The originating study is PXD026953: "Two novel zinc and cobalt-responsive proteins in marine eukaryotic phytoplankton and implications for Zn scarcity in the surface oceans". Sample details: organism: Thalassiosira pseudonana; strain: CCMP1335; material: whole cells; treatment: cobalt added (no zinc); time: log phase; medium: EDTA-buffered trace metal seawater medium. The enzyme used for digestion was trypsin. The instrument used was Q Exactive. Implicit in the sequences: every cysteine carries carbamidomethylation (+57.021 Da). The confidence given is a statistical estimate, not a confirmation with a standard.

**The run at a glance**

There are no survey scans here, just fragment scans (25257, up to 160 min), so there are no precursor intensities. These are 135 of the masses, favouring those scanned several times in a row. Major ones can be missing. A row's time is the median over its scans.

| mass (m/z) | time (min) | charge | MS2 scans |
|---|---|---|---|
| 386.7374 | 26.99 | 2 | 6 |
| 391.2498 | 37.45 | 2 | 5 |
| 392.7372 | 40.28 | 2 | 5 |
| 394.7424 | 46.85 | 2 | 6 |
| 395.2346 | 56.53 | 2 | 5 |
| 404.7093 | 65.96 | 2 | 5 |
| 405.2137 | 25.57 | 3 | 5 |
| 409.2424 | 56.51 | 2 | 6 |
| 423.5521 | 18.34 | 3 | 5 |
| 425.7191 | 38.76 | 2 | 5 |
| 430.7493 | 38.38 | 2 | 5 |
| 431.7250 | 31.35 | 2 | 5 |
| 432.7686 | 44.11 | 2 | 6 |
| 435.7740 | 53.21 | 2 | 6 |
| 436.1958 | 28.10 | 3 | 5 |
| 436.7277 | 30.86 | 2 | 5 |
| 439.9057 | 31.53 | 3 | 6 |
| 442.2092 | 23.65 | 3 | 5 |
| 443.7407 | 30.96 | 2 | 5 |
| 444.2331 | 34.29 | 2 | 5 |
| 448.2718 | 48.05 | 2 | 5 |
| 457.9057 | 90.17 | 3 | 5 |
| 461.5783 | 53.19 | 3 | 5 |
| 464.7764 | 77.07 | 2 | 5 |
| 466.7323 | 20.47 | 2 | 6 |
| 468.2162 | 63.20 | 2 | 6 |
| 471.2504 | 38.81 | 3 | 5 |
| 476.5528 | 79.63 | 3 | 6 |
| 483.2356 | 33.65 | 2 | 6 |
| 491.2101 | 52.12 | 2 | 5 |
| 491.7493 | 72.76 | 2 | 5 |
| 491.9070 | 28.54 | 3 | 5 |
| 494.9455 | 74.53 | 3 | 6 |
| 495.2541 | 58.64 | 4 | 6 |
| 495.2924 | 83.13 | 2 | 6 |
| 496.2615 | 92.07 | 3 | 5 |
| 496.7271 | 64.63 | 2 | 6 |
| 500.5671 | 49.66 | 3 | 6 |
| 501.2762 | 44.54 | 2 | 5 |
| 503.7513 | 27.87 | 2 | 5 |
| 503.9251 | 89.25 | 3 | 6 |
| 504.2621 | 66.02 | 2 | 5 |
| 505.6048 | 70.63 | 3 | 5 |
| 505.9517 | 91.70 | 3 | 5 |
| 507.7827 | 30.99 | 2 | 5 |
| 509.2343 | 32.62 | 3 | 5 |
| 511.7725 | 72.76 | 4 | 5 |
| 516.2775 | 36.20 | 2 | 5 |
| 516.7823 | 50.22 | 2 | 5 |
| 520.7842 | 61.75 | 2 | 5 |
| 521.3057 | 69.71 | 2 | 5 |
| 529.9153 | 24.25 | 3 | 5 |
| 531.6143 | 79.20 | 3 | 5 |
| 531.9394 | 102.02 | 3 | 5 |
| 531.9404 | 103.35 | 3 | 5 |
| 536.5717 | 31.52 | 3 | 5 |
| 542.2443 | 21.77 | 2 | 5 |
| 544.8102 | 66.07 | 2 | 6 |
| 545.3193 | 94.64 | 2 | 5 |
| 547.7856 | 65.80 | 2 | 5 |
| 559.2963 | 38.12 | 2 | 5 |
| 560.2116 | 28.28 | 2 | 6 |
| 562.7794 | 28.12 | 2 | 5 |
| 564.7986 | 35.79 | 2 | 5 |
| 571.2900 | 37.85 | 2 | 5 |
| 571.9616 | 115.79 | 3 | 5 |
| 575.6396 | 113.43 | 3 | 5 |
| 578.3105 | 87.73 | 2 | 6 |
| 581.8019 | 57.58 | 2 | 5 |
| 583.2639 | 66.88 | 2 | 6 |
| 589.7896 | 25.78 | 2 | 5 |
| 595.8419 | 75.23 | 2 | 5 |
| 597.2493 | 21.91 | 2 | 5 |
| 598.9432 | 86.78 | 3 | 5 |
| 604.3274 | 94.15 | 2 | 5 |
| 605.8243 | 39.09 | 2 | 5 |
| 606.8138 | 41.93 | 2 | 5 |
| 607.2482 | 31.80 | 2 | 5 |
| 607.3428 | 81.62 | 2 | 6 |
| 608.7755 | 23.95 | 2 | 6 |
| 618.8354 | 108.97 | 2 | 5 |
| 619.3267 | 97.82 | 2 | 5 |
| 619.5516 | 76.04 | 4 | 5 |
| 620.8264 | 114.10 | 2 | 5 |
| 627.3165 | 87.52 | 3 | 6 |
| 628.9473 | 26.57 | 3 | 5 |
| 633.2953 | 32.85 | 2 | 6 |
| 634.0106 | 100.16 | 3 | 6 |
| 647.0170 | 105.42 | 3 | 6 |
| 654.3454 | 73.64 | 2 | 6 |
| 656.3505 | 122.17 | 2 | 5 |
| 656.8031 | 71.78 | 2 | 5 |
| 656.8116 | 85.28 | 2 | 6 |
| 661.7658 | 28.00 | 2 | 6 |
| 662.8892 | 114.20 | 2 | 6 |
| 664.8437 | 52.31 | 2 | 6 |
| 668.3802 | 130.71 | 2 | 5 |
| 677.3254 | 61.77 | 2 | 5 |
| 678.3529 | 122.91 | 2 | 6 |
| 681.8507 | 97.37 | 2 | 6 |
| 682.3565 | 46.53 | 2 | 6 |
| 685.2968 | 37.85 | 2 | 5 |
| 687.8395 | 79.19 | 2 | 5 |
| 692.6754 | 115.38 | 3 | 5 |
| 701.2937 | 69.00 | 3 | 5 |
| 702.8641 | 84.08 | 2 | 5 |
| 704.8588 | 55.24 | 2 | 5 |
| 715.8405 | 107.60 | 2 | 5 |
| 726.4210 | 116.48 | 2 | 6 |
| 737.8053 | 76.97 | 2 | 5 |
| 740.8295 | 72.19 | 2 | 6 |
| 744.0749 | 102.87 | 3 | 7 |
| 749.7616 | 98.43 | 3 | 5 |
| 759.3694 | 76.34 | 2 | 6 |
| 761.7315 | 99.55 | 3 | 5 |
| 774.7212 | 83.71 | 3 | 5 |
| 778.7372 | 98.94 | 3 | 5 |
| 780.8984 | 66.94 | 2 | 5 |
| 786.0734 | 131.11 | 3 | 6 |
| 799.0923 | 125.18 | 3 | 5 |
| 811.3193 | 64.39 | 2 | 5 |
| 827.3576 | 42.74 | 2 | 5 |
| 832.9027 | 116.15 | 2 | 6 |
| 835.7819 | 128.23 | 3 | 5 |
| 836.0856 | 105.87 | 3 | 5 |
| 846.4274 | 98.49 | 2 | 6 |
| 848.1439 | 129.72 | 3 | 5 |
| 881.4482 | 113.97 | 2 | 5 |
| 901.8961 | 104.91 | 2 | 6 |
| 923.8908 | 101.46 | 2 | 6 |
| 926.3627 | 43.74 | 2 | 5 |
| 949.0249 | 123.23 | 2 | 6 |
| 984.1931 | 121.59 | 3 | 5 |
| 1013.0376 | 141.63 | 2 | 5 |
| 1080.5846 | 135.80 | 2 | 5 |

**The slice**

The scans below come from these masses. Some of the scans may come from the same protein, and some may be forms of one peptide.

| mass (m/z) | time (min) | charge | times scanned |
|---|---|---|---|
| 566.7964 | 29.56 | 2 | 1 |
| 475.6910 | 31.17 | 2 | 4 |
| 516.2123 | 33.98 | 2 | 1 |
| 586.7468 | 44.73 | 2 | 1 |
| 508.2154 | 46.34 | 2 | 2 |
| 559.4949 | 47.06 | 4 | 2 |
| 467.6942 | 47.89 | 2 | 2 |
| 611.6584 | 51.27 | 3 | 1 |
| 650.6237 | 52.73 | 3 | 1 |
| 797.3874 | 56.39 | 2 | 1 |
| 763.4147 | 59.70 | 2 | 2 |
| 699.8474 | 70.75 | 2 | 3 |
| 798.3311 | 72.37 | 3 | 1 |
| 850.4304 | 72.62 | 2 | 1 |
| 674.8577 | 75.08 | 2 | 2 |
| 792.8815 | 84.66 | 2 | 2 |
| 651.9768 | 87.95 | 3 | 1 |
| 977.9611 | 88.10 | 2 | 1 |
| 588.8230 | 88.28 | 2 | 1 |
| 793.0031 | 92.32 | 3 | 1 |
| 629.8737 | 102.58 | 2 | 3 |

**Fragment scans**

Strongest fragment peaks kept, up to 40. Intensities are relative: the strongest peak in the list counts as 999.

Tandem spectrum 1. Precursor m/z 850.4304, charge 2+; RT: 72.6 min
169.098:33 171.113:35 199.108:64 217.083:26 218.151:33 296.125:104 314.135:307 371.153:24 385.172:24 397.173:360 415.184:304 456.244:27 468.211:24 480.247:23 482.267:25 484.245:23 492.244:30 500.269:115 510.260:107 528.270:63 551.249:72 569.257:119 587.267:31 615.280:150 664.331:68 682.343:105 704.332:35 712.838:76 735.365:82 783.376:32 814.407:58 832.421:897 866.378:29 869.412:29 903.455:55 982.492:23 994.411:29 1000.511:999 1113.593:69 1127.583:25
Sequence: TAPTDTIPAPPSAFDAK, probability 90%
Protein: Thioredoxin domain-containing protein (THAPSDRAFT_18503, B8C7E0, Thalassiosira pseudonana)
Peak assignments:
218.151  y2
480.247  y4
735.365  y7
832.421  y8
903.455  y9
1000.511  y10
1113.593  y11
587.267  b6
814.407  y8-H2O
982.492  y10-H2O
492.244  y10-NH3²⁺
468.211  b5-H2O
569.257  b6-H2O
682.343  b7-H2O
169.098  internal-AP
171.113  internal-PT-CO
199.108  internal-PT
217.083  internal-TD
296.125  internal-PTD-H2O
314.135  internal-PTD
385.172  internal-APTD
415.184  internal-PTDT
528.270  internal-PTDTI
615.280  internal-PPSAFD

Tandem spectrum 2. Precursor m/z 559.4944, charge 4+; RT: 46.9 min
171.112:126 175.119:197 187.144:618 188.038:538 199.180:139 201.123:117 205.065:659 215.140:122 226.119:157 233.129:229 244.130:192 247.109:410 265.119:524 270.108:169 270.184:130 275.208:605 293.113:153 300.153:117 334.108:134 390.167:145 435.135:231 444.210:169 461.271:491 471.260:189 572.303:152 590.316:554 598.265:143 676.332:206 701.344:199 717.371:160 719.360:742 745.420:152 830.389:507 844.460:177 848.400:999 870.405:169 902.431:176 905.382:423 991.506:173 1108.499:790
Sequence: GM(+15.99)EYCIDKNPYEEEGEKK, probability 90%
Protein: Uncharacterized protein (THAPSDRAFT_24711, B8CBQ9, Thalassiosira pseudonana)
Peak assignments:
275.208  y2
461.271  y4
590.316  y5
719.360  y6
848.400  y7
205.065  b2
334.108  b3
572.303  y5-H2O
701.344  y6-H2O
830.389  y7-H2O
270.108  b3-CH4SO
244.130  internal-DK
265.119  internal-EY-CO
293.113  internal-EY
390.167  internal-PYE
444.210  internal-EGEK
471.260  internal-IDKN

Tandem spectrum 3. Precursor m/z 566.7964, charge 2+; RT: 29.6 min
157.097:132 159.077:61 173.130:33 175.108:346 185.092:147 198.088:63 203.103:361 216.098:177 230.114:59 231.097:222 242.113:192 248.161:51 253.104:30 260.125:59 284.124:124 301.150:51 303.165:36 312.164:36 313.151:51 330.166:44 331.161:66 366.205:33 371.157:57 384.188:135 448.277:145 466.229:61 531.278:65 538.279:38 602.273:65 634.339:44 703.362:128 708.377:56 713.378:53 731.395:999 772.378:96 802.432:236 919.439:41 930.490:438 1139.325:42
Sequence: TTGAAPGESLTK, probability 99%
Protein: Uncharacterized protein (THAPSDRAFT_21260, B8BU95, Thalassiosira pseudonana)
Peak assignments:
248.161  y2
448.277  y4
634.339  y6
731.395  y7
802.432  y8
930.490  y10
203.103  b2
260.125  b3
331.161  b4
713.378  y7-H2O
185.092  b2-H2O
242.113  b3-H2O
313.151  b4-H2O
384.188  b5-H2O
175.108  a2
303.165  a4
159.077  internal-TG
230.114  internal-TGA
284.124  internal-PGE
301.150  internal-TGAA
330.166  internal-ESL
371.157  internal-PGES

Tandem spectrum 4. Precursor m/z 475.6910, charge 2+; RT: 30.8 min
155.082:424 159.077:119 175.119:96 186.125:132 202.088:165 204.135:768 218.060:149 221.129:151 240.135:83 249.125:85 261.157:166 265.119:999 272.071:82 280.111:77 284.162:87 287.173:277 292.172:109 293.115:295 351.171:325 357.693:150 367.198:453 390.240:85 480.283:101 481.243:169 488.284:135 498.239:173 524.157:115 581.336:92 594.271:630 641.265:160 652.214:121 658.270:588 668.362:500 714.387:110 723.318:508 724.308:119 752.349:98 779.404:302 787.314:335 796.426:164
Sequence: YECFM(+15.99)GK, probability 99%
Protein: Uncharacterized protein (THAPSDRAFT_24711, B8CBQ9, Thalassiosira pseudonana)
Peak assignments:
204.135  y2
351.171  y3
498.239  y4
658.270  y5
787.314  y6
293.115  b2
186.125  y2-H2O
287.173  y3-CH4SO
594.271  y5-CH4SO
723.318  y6-CH4SO
265.119  a2

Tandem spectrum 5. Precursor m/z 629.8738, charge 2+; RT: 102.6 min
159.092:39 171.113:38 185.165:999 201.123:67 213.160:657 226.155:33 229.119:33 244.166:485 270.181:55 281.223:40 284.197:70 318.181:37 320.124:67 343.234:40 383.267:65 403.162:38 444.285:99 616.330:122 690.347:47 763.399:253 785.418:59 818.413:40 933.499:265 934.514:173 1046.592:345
Sequence: IVLGLFGDTVPK, probability 99%
Protein: Peptidyl-prolyl cis-trans isomerase (THAPSDRAFT_29244, B8C7H9, Thalassiosira pseudonana)
Peak assignments:
244.166  y2
343.234  y3
444.285  y4
616.330  y6
763.399  y7
933.499  y9
1046.592  y10
213.160  b2
383.267  b4
226.155  y2-H2O
185.165  a2
171.113  internal-LG
201.123  internal-TV
270.181  internal-VLG
284.197  internal-LGL
318.181  internal-GLF
320.124  internal-FGD

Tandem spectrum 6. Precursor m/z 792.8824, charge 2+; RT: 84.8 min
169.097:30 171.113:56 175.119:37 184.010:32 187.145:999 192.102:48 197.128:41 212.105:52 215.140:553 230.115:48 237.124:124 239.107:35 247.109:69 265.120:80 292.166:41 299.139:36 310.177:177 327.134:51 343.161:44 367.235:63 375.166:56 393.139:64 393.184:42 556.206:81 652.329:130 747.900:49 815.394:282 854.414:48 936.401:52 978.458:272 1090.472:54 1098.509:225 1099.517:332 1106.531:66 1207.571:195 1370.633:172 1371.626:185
Sequence: TLYTQYYNDIYK, probability 99%
Protein: EF-hand domain-containing protein (THAPSDRAFT_2171, B8BTK8, Thalassiosira pseudonana)
Peak assignments:
310.177  y2
652.329  y5
815.394  y6
978.458  y7
1106.531  y8
1207.571  y9
1370.633  y10
215.140  b2
292.166  y2-H2O
197.128  b2-H2O
187.145  a2
212.105  internal-TQ-H2O
230.115  internal-TQ
237.124  internal-YT-CO
247.109  internal-YT-H2O
265.120  internal-YT
299.139  internal-YY-CO
327.134  internal-YY
343.161  internal-NDI
393.139  internal-YND
556.206  internal-YYND
1371.626  y10 13C

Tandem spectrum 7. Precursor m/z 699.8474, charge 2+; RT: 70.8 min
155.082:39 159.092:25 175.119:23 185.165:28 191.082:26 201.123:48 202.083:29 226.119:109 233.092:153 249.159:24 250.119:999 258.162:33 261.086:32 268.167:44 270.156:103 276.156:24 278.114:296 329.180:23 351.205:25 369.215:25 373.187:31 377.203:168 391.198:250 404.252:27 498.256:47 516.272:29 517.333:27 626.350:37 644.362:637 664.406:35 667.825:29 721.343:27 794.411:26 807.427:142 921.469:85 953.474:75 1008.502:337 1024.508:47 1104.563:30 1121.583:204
Sequence: NYLSNYPGLTEK, probability 99%
Protein: EF-hand domain-containing protein (THAPSDRAFT_2171, B8BTK8, Thalassiosira pseudonana)
Peak assignments:
276.156  y2
377.203  y3
644.362  y6
807.427  y7
921.469  y8
1008.502  y9
1121.583  y10
278.114  b2
391.198  b3
626.350  y6-H2O
1104.563  y10-NH3
261.086  b2-NH3
373.187  b3-H2O
250.119  a2
155.082  internal-PG
201.123  internal-LS
202.083  internal-SN
268.167  internal-PGL
369.215  internal-PGLT
498.256  internal-PGLTE

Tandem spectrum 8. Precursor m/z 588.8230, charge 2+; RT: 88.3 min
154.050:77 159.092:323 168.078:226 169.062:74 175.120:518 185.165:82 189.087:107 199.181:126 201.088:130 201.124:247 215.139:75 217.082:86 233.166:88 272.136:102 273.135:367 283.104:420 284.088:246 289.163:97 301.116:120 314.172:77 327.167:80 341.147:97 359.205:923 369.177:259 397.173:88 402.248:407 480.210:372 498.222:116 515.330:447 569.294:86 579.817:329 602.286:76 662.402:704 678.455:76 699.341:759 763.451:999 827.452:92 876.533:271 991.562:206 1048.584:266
Sequence: not identified

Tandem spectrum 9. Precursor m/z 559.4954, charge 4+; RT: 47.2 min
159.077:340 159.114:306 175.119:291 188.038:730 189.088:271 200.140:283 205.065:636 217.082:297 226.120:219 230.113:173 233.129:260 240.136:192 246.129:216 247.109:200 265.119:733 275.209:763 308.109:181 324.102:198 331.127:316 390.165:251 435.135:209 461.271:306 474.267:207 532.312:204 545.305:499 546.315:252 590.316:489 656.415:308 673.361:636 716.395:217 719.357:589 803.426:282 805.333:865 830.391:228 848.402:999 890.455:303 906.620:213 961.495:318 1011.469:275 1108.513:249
Same precursor as scan 2 and at about the same time. Recurring here: that scan's b2, y2, y4, y5, y6 and y7.
Sequence: GM(+15.99)EYCIDKNPYEEEGEKK, probability 90%
Protein: Uncharacterized protein (THAPSDRAFT_24711, B8CBQ9, Thalassiosira pseudonana)
Peak assignments:
275.209  y2
461.271  y4
590.316  y5
719.357  y6
848.402  y7
1011.469  y8
1108.513  y9
205.065  b2
830.391  y7-H2O
390.165  internal-PYE

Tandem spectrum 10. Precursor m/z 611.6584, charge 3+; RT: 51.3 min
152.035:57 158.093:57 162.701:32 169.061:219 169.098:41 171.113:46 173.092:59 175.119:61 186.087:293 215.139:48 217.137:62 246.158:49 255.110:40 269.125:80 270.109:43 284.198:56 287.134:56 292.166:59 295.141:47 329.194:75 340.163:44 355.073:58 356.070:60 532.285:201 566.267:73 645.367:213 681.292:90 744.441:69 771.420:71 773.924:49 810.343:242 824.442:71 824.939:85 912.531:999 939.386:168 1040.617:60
Sequence: unidentified

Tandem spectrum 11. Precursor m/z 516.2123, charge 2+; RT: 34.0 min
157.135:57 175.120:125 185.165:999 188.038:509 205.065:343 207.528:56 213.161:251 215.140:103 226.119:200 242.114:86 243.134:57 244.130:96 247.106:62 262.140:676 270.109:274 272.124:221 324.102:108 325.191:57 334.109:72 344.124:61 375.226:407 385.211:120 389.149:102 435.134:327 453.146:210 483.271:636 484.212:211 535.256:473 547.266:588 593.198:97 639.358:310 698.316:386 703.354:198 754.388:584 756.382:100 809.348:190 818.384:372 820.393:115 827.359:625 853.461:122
Sequence: GM(+15.99)EYCIDK, probability 99%
Protein: Uncharacterized protein (THAPSDRAFT_24711, B8CBQ9, Thalassiosira pseudonana)
Peak assignments:
262.140  y2
375.226  y3
535.256  y4
698.316  y5
827.359  y6
205.065  b2
334.109  b3
244.130  y2-H2O
809.348  y6-H2O
270.109  b3-CH4SO
484.212  p-CH4SO²⁺
389.149  internal-CID
435.134  internal-EYC-H2O
453.146  internal-EYC

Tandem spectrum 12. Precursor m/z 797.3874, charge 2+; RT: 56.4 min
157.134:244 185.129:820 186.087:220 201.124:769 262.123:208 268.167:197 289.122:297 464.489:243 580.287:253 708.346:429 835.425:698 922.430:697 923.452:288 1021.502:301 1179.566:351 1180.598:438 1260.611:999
Sequence: DLGQGTVDVQQYNR at M+1, probability 90%
Protein: Squalene synthase (THAPSDRAFT_268488, B8BXY6, Thalassiosira pseudonana)
Peak assignments:
580.287  y4
708.346  y5
922.430  y7
1021.502  y8
1179.566  y10
201.124  a2

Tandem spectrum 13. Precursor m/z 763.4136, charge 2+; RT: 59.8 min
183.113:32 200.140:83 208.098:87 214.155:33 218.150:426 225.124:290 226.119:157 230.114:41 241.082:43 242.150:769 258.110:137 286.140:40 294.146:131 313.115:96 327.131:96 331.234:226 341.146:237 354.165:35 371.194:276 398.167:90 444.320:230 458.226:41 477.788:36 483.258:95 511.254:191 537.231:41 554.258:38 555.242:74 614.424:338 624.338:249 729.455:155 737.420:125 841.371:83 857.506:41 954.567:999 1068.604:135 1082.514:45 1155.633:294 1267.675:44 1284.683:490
Sequence: LQESNPQDGIIIAK, probability 99%
Protein: Thioredoxin domain-containing protein (THAPSDRAFT_18503, B8C7E0, Thalassiosira pseudonana)
Peak assignments:
218.150  y2
331.234  y3
444.320  y4
614.424  y6
729.455  y7
857.506  y8
954.567  y9
477.788  y9²⁺
1068.604  y10
1155.633  y11
1284.683  y12
242.150  b2
371.194  b3
458.226  b4
1082.514  b10
200.140  y2-H2O
225.124  b2-NH3
354.165  b3-NH3
554.258  b5-H2O
555.242  b5-NH3
214.155  a2
226.119  internal-PQ
230.114  internal-QE-CO
258.110  internal-QE
286.140  internal-DGI
341.146  internal-PQD
398.167  internal-PQDG
511.254  internal-PQDGI
624.338  internal-PQDGII

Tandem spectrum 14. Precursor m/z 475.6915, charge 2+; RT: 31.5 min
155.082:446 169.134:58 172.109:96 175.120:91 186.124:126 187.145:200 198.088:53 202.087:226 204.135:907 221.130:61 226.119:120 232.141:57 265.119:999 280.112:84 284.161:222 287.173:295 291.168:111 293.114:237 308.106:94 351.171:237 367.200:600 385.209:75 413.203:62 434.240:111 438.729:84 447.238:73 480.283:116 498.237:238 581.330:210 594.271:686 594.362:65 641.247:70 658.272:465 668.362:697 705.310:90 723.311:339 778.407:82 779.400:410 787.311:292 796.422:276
The same precursor as scan 4. Recurring here: that scan's b2, y2, y3, y4, y5 and y6.
Sequence: YECFM(+15.99)GK, probability 99%
Protein: Uncharacterized protein (THAPSDRAFT_24711, B8CBQ9, Thalassiosira pseudonana)
Peak assignments:
204.135  y2
351.171  y3
498.237  y4
658.272  y5
787.311  y6
293.114  b2
186.124  y2-H2O
287.173  y3-CH4SO
434.240  y4-CH4SO
594.271  y5-CH4SO
641.247  y5-NH3
723.311  y6-CH4SO
265.119  a2

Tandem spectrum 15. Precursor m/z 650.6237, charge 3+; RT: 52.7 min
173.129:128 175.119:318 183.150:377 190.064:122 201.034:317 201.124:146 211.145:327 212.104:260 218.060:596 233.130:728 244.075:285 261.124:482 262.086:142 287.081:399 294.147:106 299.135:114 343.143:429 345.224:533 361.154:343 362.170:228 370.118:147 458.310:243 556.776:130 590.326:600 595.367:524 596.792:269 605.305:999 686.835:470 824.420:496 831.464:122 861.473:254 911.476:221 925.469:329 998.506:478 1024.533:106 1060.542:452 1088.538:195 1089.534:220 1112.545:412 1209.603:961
Sequence: GCCTVYPNSSNDHIGIR, probability 99%
Protein: Uncharacterized protein (THAPSDRAFT_21260, B8BU95, Thalassiosira pseudonana)
Peak assignments:
175.119  y1
345.224  y3
458.310  y4
595.367  y5
911.476  y8
998.506  y9
1112.545  y10
556.776  y10²⁺
1209.603  y11
605.305  y11²⁺
686.835  y12²⁺
218.060  b2
596.792  y11-NH3²⁺
190.064  a2
173.129  internal-TV-CO
201.124  internal-TV
212.104  internal-PN
233.130  internal-YP-CO
244.075  internal-CT-H2O
261.124  internal-YP
262.086  internal-CT
299.135  internal-PNS
343.143  internal-CTV-H2O
361.154  internal-CTV

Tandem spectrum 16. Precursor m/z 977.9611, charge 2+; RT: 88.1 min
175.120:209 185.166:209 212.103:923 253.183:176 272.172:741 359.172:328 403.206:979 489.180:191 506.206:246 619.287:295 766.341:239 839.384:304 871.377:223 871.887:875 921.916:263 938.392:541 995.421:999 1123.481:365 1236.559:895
Sequence: VIPNFM(+15.99)LQGGDFTDGNGR at M+1, probability 98%
Protein: Peptidyl-prolyl cis-trans isomerase (THAPSDRAFT_29244, B8C7H9, Thalassiosira pseudonana)
Peak assignments:
175.120  y1
403.206  y4
619.287  y6
766.341  y7
938.392  y9
995.421  y10
1123.481  y11
1236.559  y12
871.377  y16²⁺
839.384  y16-CH4SO²⁺
185.166  a2
212.103  internal-PN
359.172  internal-PNF
506.206  internal-PNFM(+15.99)

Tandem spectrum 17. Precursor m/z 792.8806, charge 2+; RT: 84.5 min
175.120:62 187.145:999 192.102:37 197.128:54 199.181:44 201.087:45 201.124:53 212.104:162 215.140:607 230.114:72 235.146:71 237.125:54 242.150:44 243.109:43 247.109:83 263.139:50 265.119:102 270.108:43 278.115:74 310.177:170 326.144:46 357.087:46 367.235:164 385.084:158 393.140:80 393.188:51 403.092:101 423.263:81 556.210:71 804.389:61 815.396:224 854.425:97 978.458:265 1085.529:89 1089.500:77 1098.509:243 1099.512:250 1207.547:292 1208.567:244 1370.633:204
The same precursor as scan 6 and at about the same time. The peaks in common include scan 6's b2, y2, y6, y7 and y10.
Sequence: TLYTQYYNDIYK, probability 99%
Protein: EF-hand domain-containing protein (THAPSDRAFT_2171, B8BTK8, Thalassiosira pseudonana)
Peak assignments:
310.177  y2
423.263  y3
815.396  y6
978.458  y7
1370.633  y10
215.140  b2
1089.500  y8-NH3
197.128  b2-H2O
187.145  a2
212.104  internal-TQ-H2O
230.114  internal-TQ
237.125  internal-YT-CO
247.109  internal-YT-H2O
265.119  internal-YT
278.115  internal-YN
393.140  internal-YND
556.210  internal-YYND

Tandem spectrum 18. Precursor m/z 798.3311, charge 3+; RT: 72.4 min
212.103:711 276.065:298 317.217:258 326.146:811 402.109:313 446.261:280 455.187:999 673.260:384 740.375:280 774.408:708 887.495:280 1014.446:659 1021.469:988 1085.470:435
Sequence: CDGSLGTYPNNEACNFM(+15.99)EGIK, probability 90%
Protein: Uncharacterized protein (THAPSDRAFT_24711, B8CBQ9, Thalassiosira pseudonana)
Peak assignments:
317.217  y3
446.261  y4
740.375  y6
1014.446  y8
1085.470  y9
276.065  b2
402.109  b4-H2O
673.260  b7-H2O
326.146  internal-PNN
455.187  internal-PNNE

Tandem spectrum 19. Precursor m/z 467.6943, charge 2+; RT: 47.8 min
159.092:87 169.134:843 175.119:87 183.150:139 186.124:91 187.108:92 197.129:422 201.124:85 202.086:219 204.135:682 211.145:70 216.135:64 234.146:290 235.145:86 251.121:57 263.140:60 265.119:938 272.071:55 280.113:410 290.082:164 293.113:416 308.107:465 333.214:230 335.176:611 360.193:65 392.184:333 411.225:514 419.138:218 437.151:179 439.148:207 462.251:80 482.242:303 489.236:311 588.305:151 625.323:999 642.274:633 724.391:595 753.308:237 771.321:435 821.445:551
Against scan 4, the neutral mass is about 15.99 Da lighter. Shared peaks include scan 4's b2 and y2. Shifted by that mass: that scan's y3 to 335.176, y4 to 482.242, y5 to 642.274, y6 to 771.321.
Sequence: YECFMGK, probability 99%
Protein: Uncharacterized protein (THAPSDRAFT_24711, B8CBQ9, Thalassiosira pseudonana)
Peak assignments:
204.135  y2
335.176  y3
482.242  y4
642.274  y5
771.321  y6
293.113  b2
186.124  y2-H2O
187.108  y2-NH3
753.308  y6-H2O
265.119  a2
419.138  internal-ECF-H2O
437.151  internal-ECF
439.148  internal-CFM

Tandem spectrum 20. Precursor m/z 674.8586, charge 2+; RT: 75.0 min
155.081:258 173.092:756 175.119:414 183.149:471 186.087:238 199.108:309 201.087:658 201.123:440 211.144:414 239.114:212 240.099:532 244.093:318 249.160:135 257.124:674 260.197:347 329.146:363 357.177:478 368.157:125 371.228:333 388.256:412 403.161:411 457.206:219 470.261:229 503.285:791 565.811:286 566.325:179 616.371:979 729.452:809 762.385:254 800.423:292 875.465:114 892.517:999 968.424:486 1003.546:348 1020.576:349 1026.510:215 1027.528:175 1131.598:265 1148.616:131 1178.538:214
Sequence: AEQQYIIDQLK, probability 99%
Protein: EF-hand domain-containing protein (THAPSDRAFT_2171, B8BTK8, Thalassiosira pseudonana)
Peak assignments:
260.197  y2
388.256  y3
503.285  y4
616.371  y5
729.452  y6
892.517  y7
1020.576  y8
201.087  b2
329.146  b3
457.206  b4
371.228  y3-NH3
1003.546  y8-NH3
1131.598  y9-NH3
565.811  y9-H2O²⁺
173.092  a2
244.093  internal-DQ
257.124  internal-QQ
357.177  internal-IDQ
470.261  internal-IIDQ

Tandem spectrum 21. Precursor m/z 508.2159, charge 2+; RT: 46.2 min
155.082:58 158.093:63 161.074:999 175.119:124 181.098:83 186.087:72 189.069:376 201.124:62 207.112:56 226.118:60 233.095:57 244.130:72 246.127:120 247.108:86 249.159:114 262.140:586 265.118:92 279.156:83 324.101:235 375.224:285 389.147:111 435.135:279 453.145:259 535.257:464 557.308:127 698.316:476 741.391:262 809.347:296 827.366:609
Against scan 11, the neutral mass is about 15.99 Da lighter. Recurring here: that scan's y2, y3, y4, y5 and y6. Shifted by that mass: that scan's b2 to 189.069.
Sequence: GMEYCIDK, probability 99%
Protein: Uncharacterized protein (THAPSDRAFT_24711, B8CBQ9, Thalassiosira pseudonana)
Peak assignments:
262.140  y2
375.224  y3
535.257  y4
698.316  y5
827.366  y6
189.069  b2
244.130  y2-H2O
809.347  y6-H2O
161.074  a2
324.101  internal-YC
389.147  internal-CID
435.135  internal-EYC-H2O
453.145  internal-EYC

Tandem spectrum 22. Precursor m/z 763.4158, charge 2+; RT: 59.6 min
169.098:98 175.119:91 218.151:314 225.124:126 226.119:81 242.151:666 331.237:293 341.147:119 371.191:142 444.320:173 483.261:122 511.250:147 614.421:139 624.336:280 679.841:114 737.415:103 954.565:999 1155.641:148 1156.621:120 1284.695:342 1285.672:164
Same precursor as scan 13 and at about the same time. Recurring here: that scan's b3, y2, y3, y4, y6, y9, y11 and y12.
Sequence: LQESNPQDGIIIAK, probability 99%
Protein: Thioredoxin domain-containing protein (THAPSDRAFT_18503, B8C7E0, Thalassiosira pseudonana)
Peak assignments:
218.151  y2
331.237  y3
444.320  y4
614.421  y6
954.565  y9
1155.641  y11
1284.695  y12
242.151  b2
371.191  b3
225.124  b2-NH3
226.119  internal-PQ
341.147  internal-PQD
511.250  internal-PQDGI
624.336  internal-PQDGII

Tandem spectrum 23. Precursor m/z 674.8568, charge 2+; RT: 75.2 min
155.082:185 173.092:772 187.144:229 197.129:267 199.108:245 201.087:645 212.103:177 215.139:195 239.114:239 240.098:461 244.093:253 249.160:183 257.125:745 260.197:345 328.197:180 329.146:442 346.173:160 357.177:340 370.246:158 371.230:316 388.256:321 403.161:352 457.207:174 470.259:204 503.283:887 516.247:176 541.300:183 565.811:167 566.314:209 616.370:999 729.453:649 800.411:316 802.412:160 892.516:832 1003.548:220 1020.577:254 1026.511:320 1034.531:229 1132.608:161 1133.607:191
The same precursor as scan 20 and at about the same time. Recurring here: scan 20's b4, y2, y3, y4, y5, y6, y7 and y8.
Sequence: AEQQYIIDQLK, probability 99%
Protein: EF-hand domain-containing protein (THAPSDRAFT_2171, B8BTK8, Thalassiosira pseudonana)
Peak assignments:
260.197  y2
388.256  y3
503.283  y4
616.370  y5
729.453  y6
892.516  y7
1020.577  y8
201.087  b2
329.146  b3
457.207  b4
370.246  y3-H2O
371.230  y3-NH3
1003.548  y8-NH3
565.811  y9-H2O²⁺
566.314  y9-NH3²⁺
173.092  a2
244.093  internal-DQ
257.125  internal-QQ
357.177  internal-IDQ
470.259  internal-IIDQ

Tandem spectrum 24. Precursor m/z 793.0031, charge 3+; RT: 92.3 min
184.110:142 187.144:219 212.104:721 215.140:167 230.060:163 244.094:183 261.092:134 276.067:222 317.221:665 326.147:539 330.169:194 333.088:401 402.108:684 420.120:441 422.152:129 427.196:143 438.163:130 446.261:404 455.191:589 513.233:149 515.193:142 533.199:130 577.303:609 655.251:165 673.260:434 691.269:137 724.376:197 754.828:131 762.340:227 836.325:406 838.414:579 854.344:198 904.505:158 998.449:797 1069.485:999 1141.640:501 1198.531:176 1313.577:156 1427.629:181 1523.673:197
Compared with scan 18, the neutral mass is about 15.98 Da lighter. Recurring here: that scan's b2, y3 and y4. Moved by the same mass: that scan's y6 to 724.376, y8 to 998.449, y9 to 1069.485.
Sequence: CDGSLGTYPNNEACNFMEGIK, probability 99%
Protein: Uncharacterized protein (THAPSDRAFT_24711, B8CBQ9, Thalassiosira pseudonana)
Peak assignments:
317.221  y3
446.261  y4
577.303  y5
724.376  y6
838.414  y7
998.449  y8
1069.485  y9
1198.531  y10
1523.673  y13
762.340  y13²⁺
276.067  b2
333.088  b3
420.120  b4
533.199  b5
691.269  b7
854.344  b8
402.108  b4-H2O
515.193  b5-H2O
673.260  b7-H2O
836.325  b8-H2O
184.110  internal-PN-CO
212.104  internal-PN
244.094  internal-NE
261.092  internal-ME
326.147  internal-PNN
422.152  internal-CNF
455.191  internal-PNNE

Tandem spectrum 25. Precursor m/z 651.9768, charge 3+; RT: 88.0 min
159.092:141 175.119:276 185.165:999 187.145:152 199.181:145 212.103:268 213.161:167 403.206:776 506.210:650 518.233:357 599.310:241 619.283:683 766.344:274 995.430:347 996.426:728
Sequence: VIPNFM(+15.99)LQGGDFTDGNGR, probability 90%
Protein: Peptidyl-prolyl cis-trans isomerase (THAPSDRAFT_29244, B8C7H9, Thalassiosira pseudonana)
Peak assignments:
175.119  y1
403.206  y4
518.233  y5
619.283  y6
766.344  y7
995.430  y10
213.161  b2
185.165  a2
212.103  internal-PN
506.210  internal-PNFM(+15.99)

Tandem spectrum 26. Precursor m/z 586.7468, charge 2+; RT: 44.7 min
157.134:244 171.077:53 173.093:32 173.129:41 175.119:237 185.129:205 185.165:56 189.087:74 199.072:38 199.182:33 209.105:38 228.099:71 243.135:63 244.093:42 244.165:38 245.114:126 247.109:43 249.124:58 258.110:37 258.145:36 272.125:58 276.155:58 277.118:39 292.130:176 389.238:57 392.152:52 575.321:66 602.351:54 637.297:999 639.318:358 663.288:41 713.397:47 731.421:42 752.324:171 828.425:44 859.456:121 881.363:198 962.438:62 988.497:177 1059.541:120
Sequence: SGFEDPSYDR, probability 80%; alternatively none of these, probability 20%
Protein: Squalene synthase (THAPSDRAFT_268488, B8BXY6, Thalassiosira pseudonana), if the peptide is right
Peak assignments:
175.119  y1
637.297  y5
752.324  y6
881.363  y7
292.130  b3

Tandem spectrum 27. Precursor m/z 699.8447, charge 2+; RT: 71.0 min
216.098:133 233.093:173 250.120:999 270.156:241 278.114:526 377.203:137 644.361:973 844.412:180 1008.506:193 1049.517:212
The same precursor as scan 7 and at about the same time. The peaks in common include that scan's b2, y3, y6 and y9.
Sequence: NYLSNYPGLTEK, probability 90%
Protein: EF-hand domain-containing protein (THAPSDRAFT_2171, B8BTK8, Thalassiosira pseudonana)
Peak assignments:
377.203  y3
644.361  y6
1008.506  y9
278.114  b2
250.120  a2

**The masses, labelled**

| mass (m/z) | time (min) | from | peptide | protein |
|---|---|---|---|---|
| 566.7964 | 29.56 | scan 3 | TTGAAPGESLTK | Uncharacterized protein (B8BU95) |
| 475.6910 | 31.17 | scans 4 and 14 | YECFM(+15.99)GK | Uncharacterized protein (B8CBQ9) |
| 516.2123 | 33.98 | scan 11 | GM(+15.99)EYCIDK | Uncharacterized protein (B8CBQ9) |
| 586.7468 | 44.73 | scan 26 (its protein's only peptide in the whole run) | SGFEDPSYDR (uncertain) | Squalene synthase (B8BXY6), if the peptide is right (rests on one peptide) |
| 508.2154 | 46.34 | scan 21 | GMEYCIDK | Uncharacterized protein (B8CBQ9) |
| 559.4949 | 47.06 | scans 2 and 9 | GM(+15.99)EYCIDKNPYEEEGEKK | Uncharacterized protein (B8CBQ9) |
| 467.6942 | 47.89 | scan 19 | YECFMGK | Uncharacterized protein (B8CBQ9) |
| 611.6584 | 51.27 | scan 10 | unknown | - |
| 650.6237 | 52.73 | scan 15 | GCCTVYPNSSNDHIGIR | Uncharacterized protein (B8BU95) |
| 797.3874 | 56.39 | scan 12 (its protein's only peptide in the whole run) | DLGQGTVDVQQYNR at M+1 | Squalene synthase (B8BXY6) (rests on one peptide) |
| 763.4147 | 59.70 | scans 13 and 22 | LQESNPQDGIIIAK | Thioredoxin domain-containing protein (B8C7E0) |
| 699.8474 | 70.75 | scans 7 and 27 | NYLSNYPGLTEK | EF-hand domain-containing protein (B8BTK8) |
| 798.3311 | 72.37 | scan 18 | CDGSLGTYPNNEACNFM(+15.99)EGIK | Uncharacterized protein (B8CBQ9) |
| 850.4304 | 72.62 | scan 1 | TAPTDTIPAPPSAFDAK | Thioredoxin domain-containing protein (B8C7E0) |
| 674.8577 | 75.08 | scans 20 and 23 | AEQQYIIDQLK | EF-hand domain-containing protein (B8BTK8) |
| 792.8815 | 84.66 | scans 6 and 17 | TLYTQYYNDIYK | EF-hand domain-containing protein (B8BTK8) |
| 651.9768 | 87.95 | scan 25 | VIPNFM(+15.99)LQGGDFTDGNGR | Peptidyl-prolyl cis-trans isomerase (B8C7H9) |
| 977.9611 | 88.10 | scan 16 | VIPNFM(+15.99)LQGGDFTDGNGR at M+1 | Peptidyl-prolyl cis-trans isomerase (B8C7H9) |
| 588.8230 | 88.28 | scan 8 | unknown | - |
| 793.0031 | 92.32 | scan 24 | CDGSLGTYPNNEACNFMEGIK | Uncharacterized protein (B8CBQ9) |
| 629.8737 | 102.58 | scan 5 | IVLGLFGDTVPK | Peptidyl-prolyl cis-trans isomerase (B8C7H9) |

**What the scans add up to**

- Scans 1, 13 and 22: 2 peptides of Thioredoxin domain-containing protein (THAPSDRAFT_18503, B8C7E0, Thalassiosira pseudonana). These scans cover residues 50-63 and 114-130 of its 138 residues.
- Scans 2, 4, 9, 11, 14, 18, 19, 21 and 24: 4 peptides of Uncharacterized protein (THAPSDRAFT_24711, B8CBQ9, Thalassiosira pseudonana). These scans cover residues 163-187 and 317-337 of its 390 residues.
- Scans 3 and 15: 2 peptides of Uncharacterized protein (THAPSDRAFT_21260, B8BU95, Thalassiosira pseudonana). These scans cover residues 161-189 of its 1198 residues.
- Scans 5, 16 and 25: 2 peptides of Peptidyl-prolyl cis-trans isomerase (THAPSDRAFT_29244, B8C7H9, Thalassiosira pseudonana). These scans cover residues 44-55 and 87-104 of its 195 residues.
- Scans 6, 7, 17, 20, 23 and 27: 3 peptides of EF-hand domain-containing protein (THAPSDRAFT_2171, B8BTK8, Thalassiosira pseudonana). These scans cover residues 130-141, 147-157 and 201-212 of its 294 residues.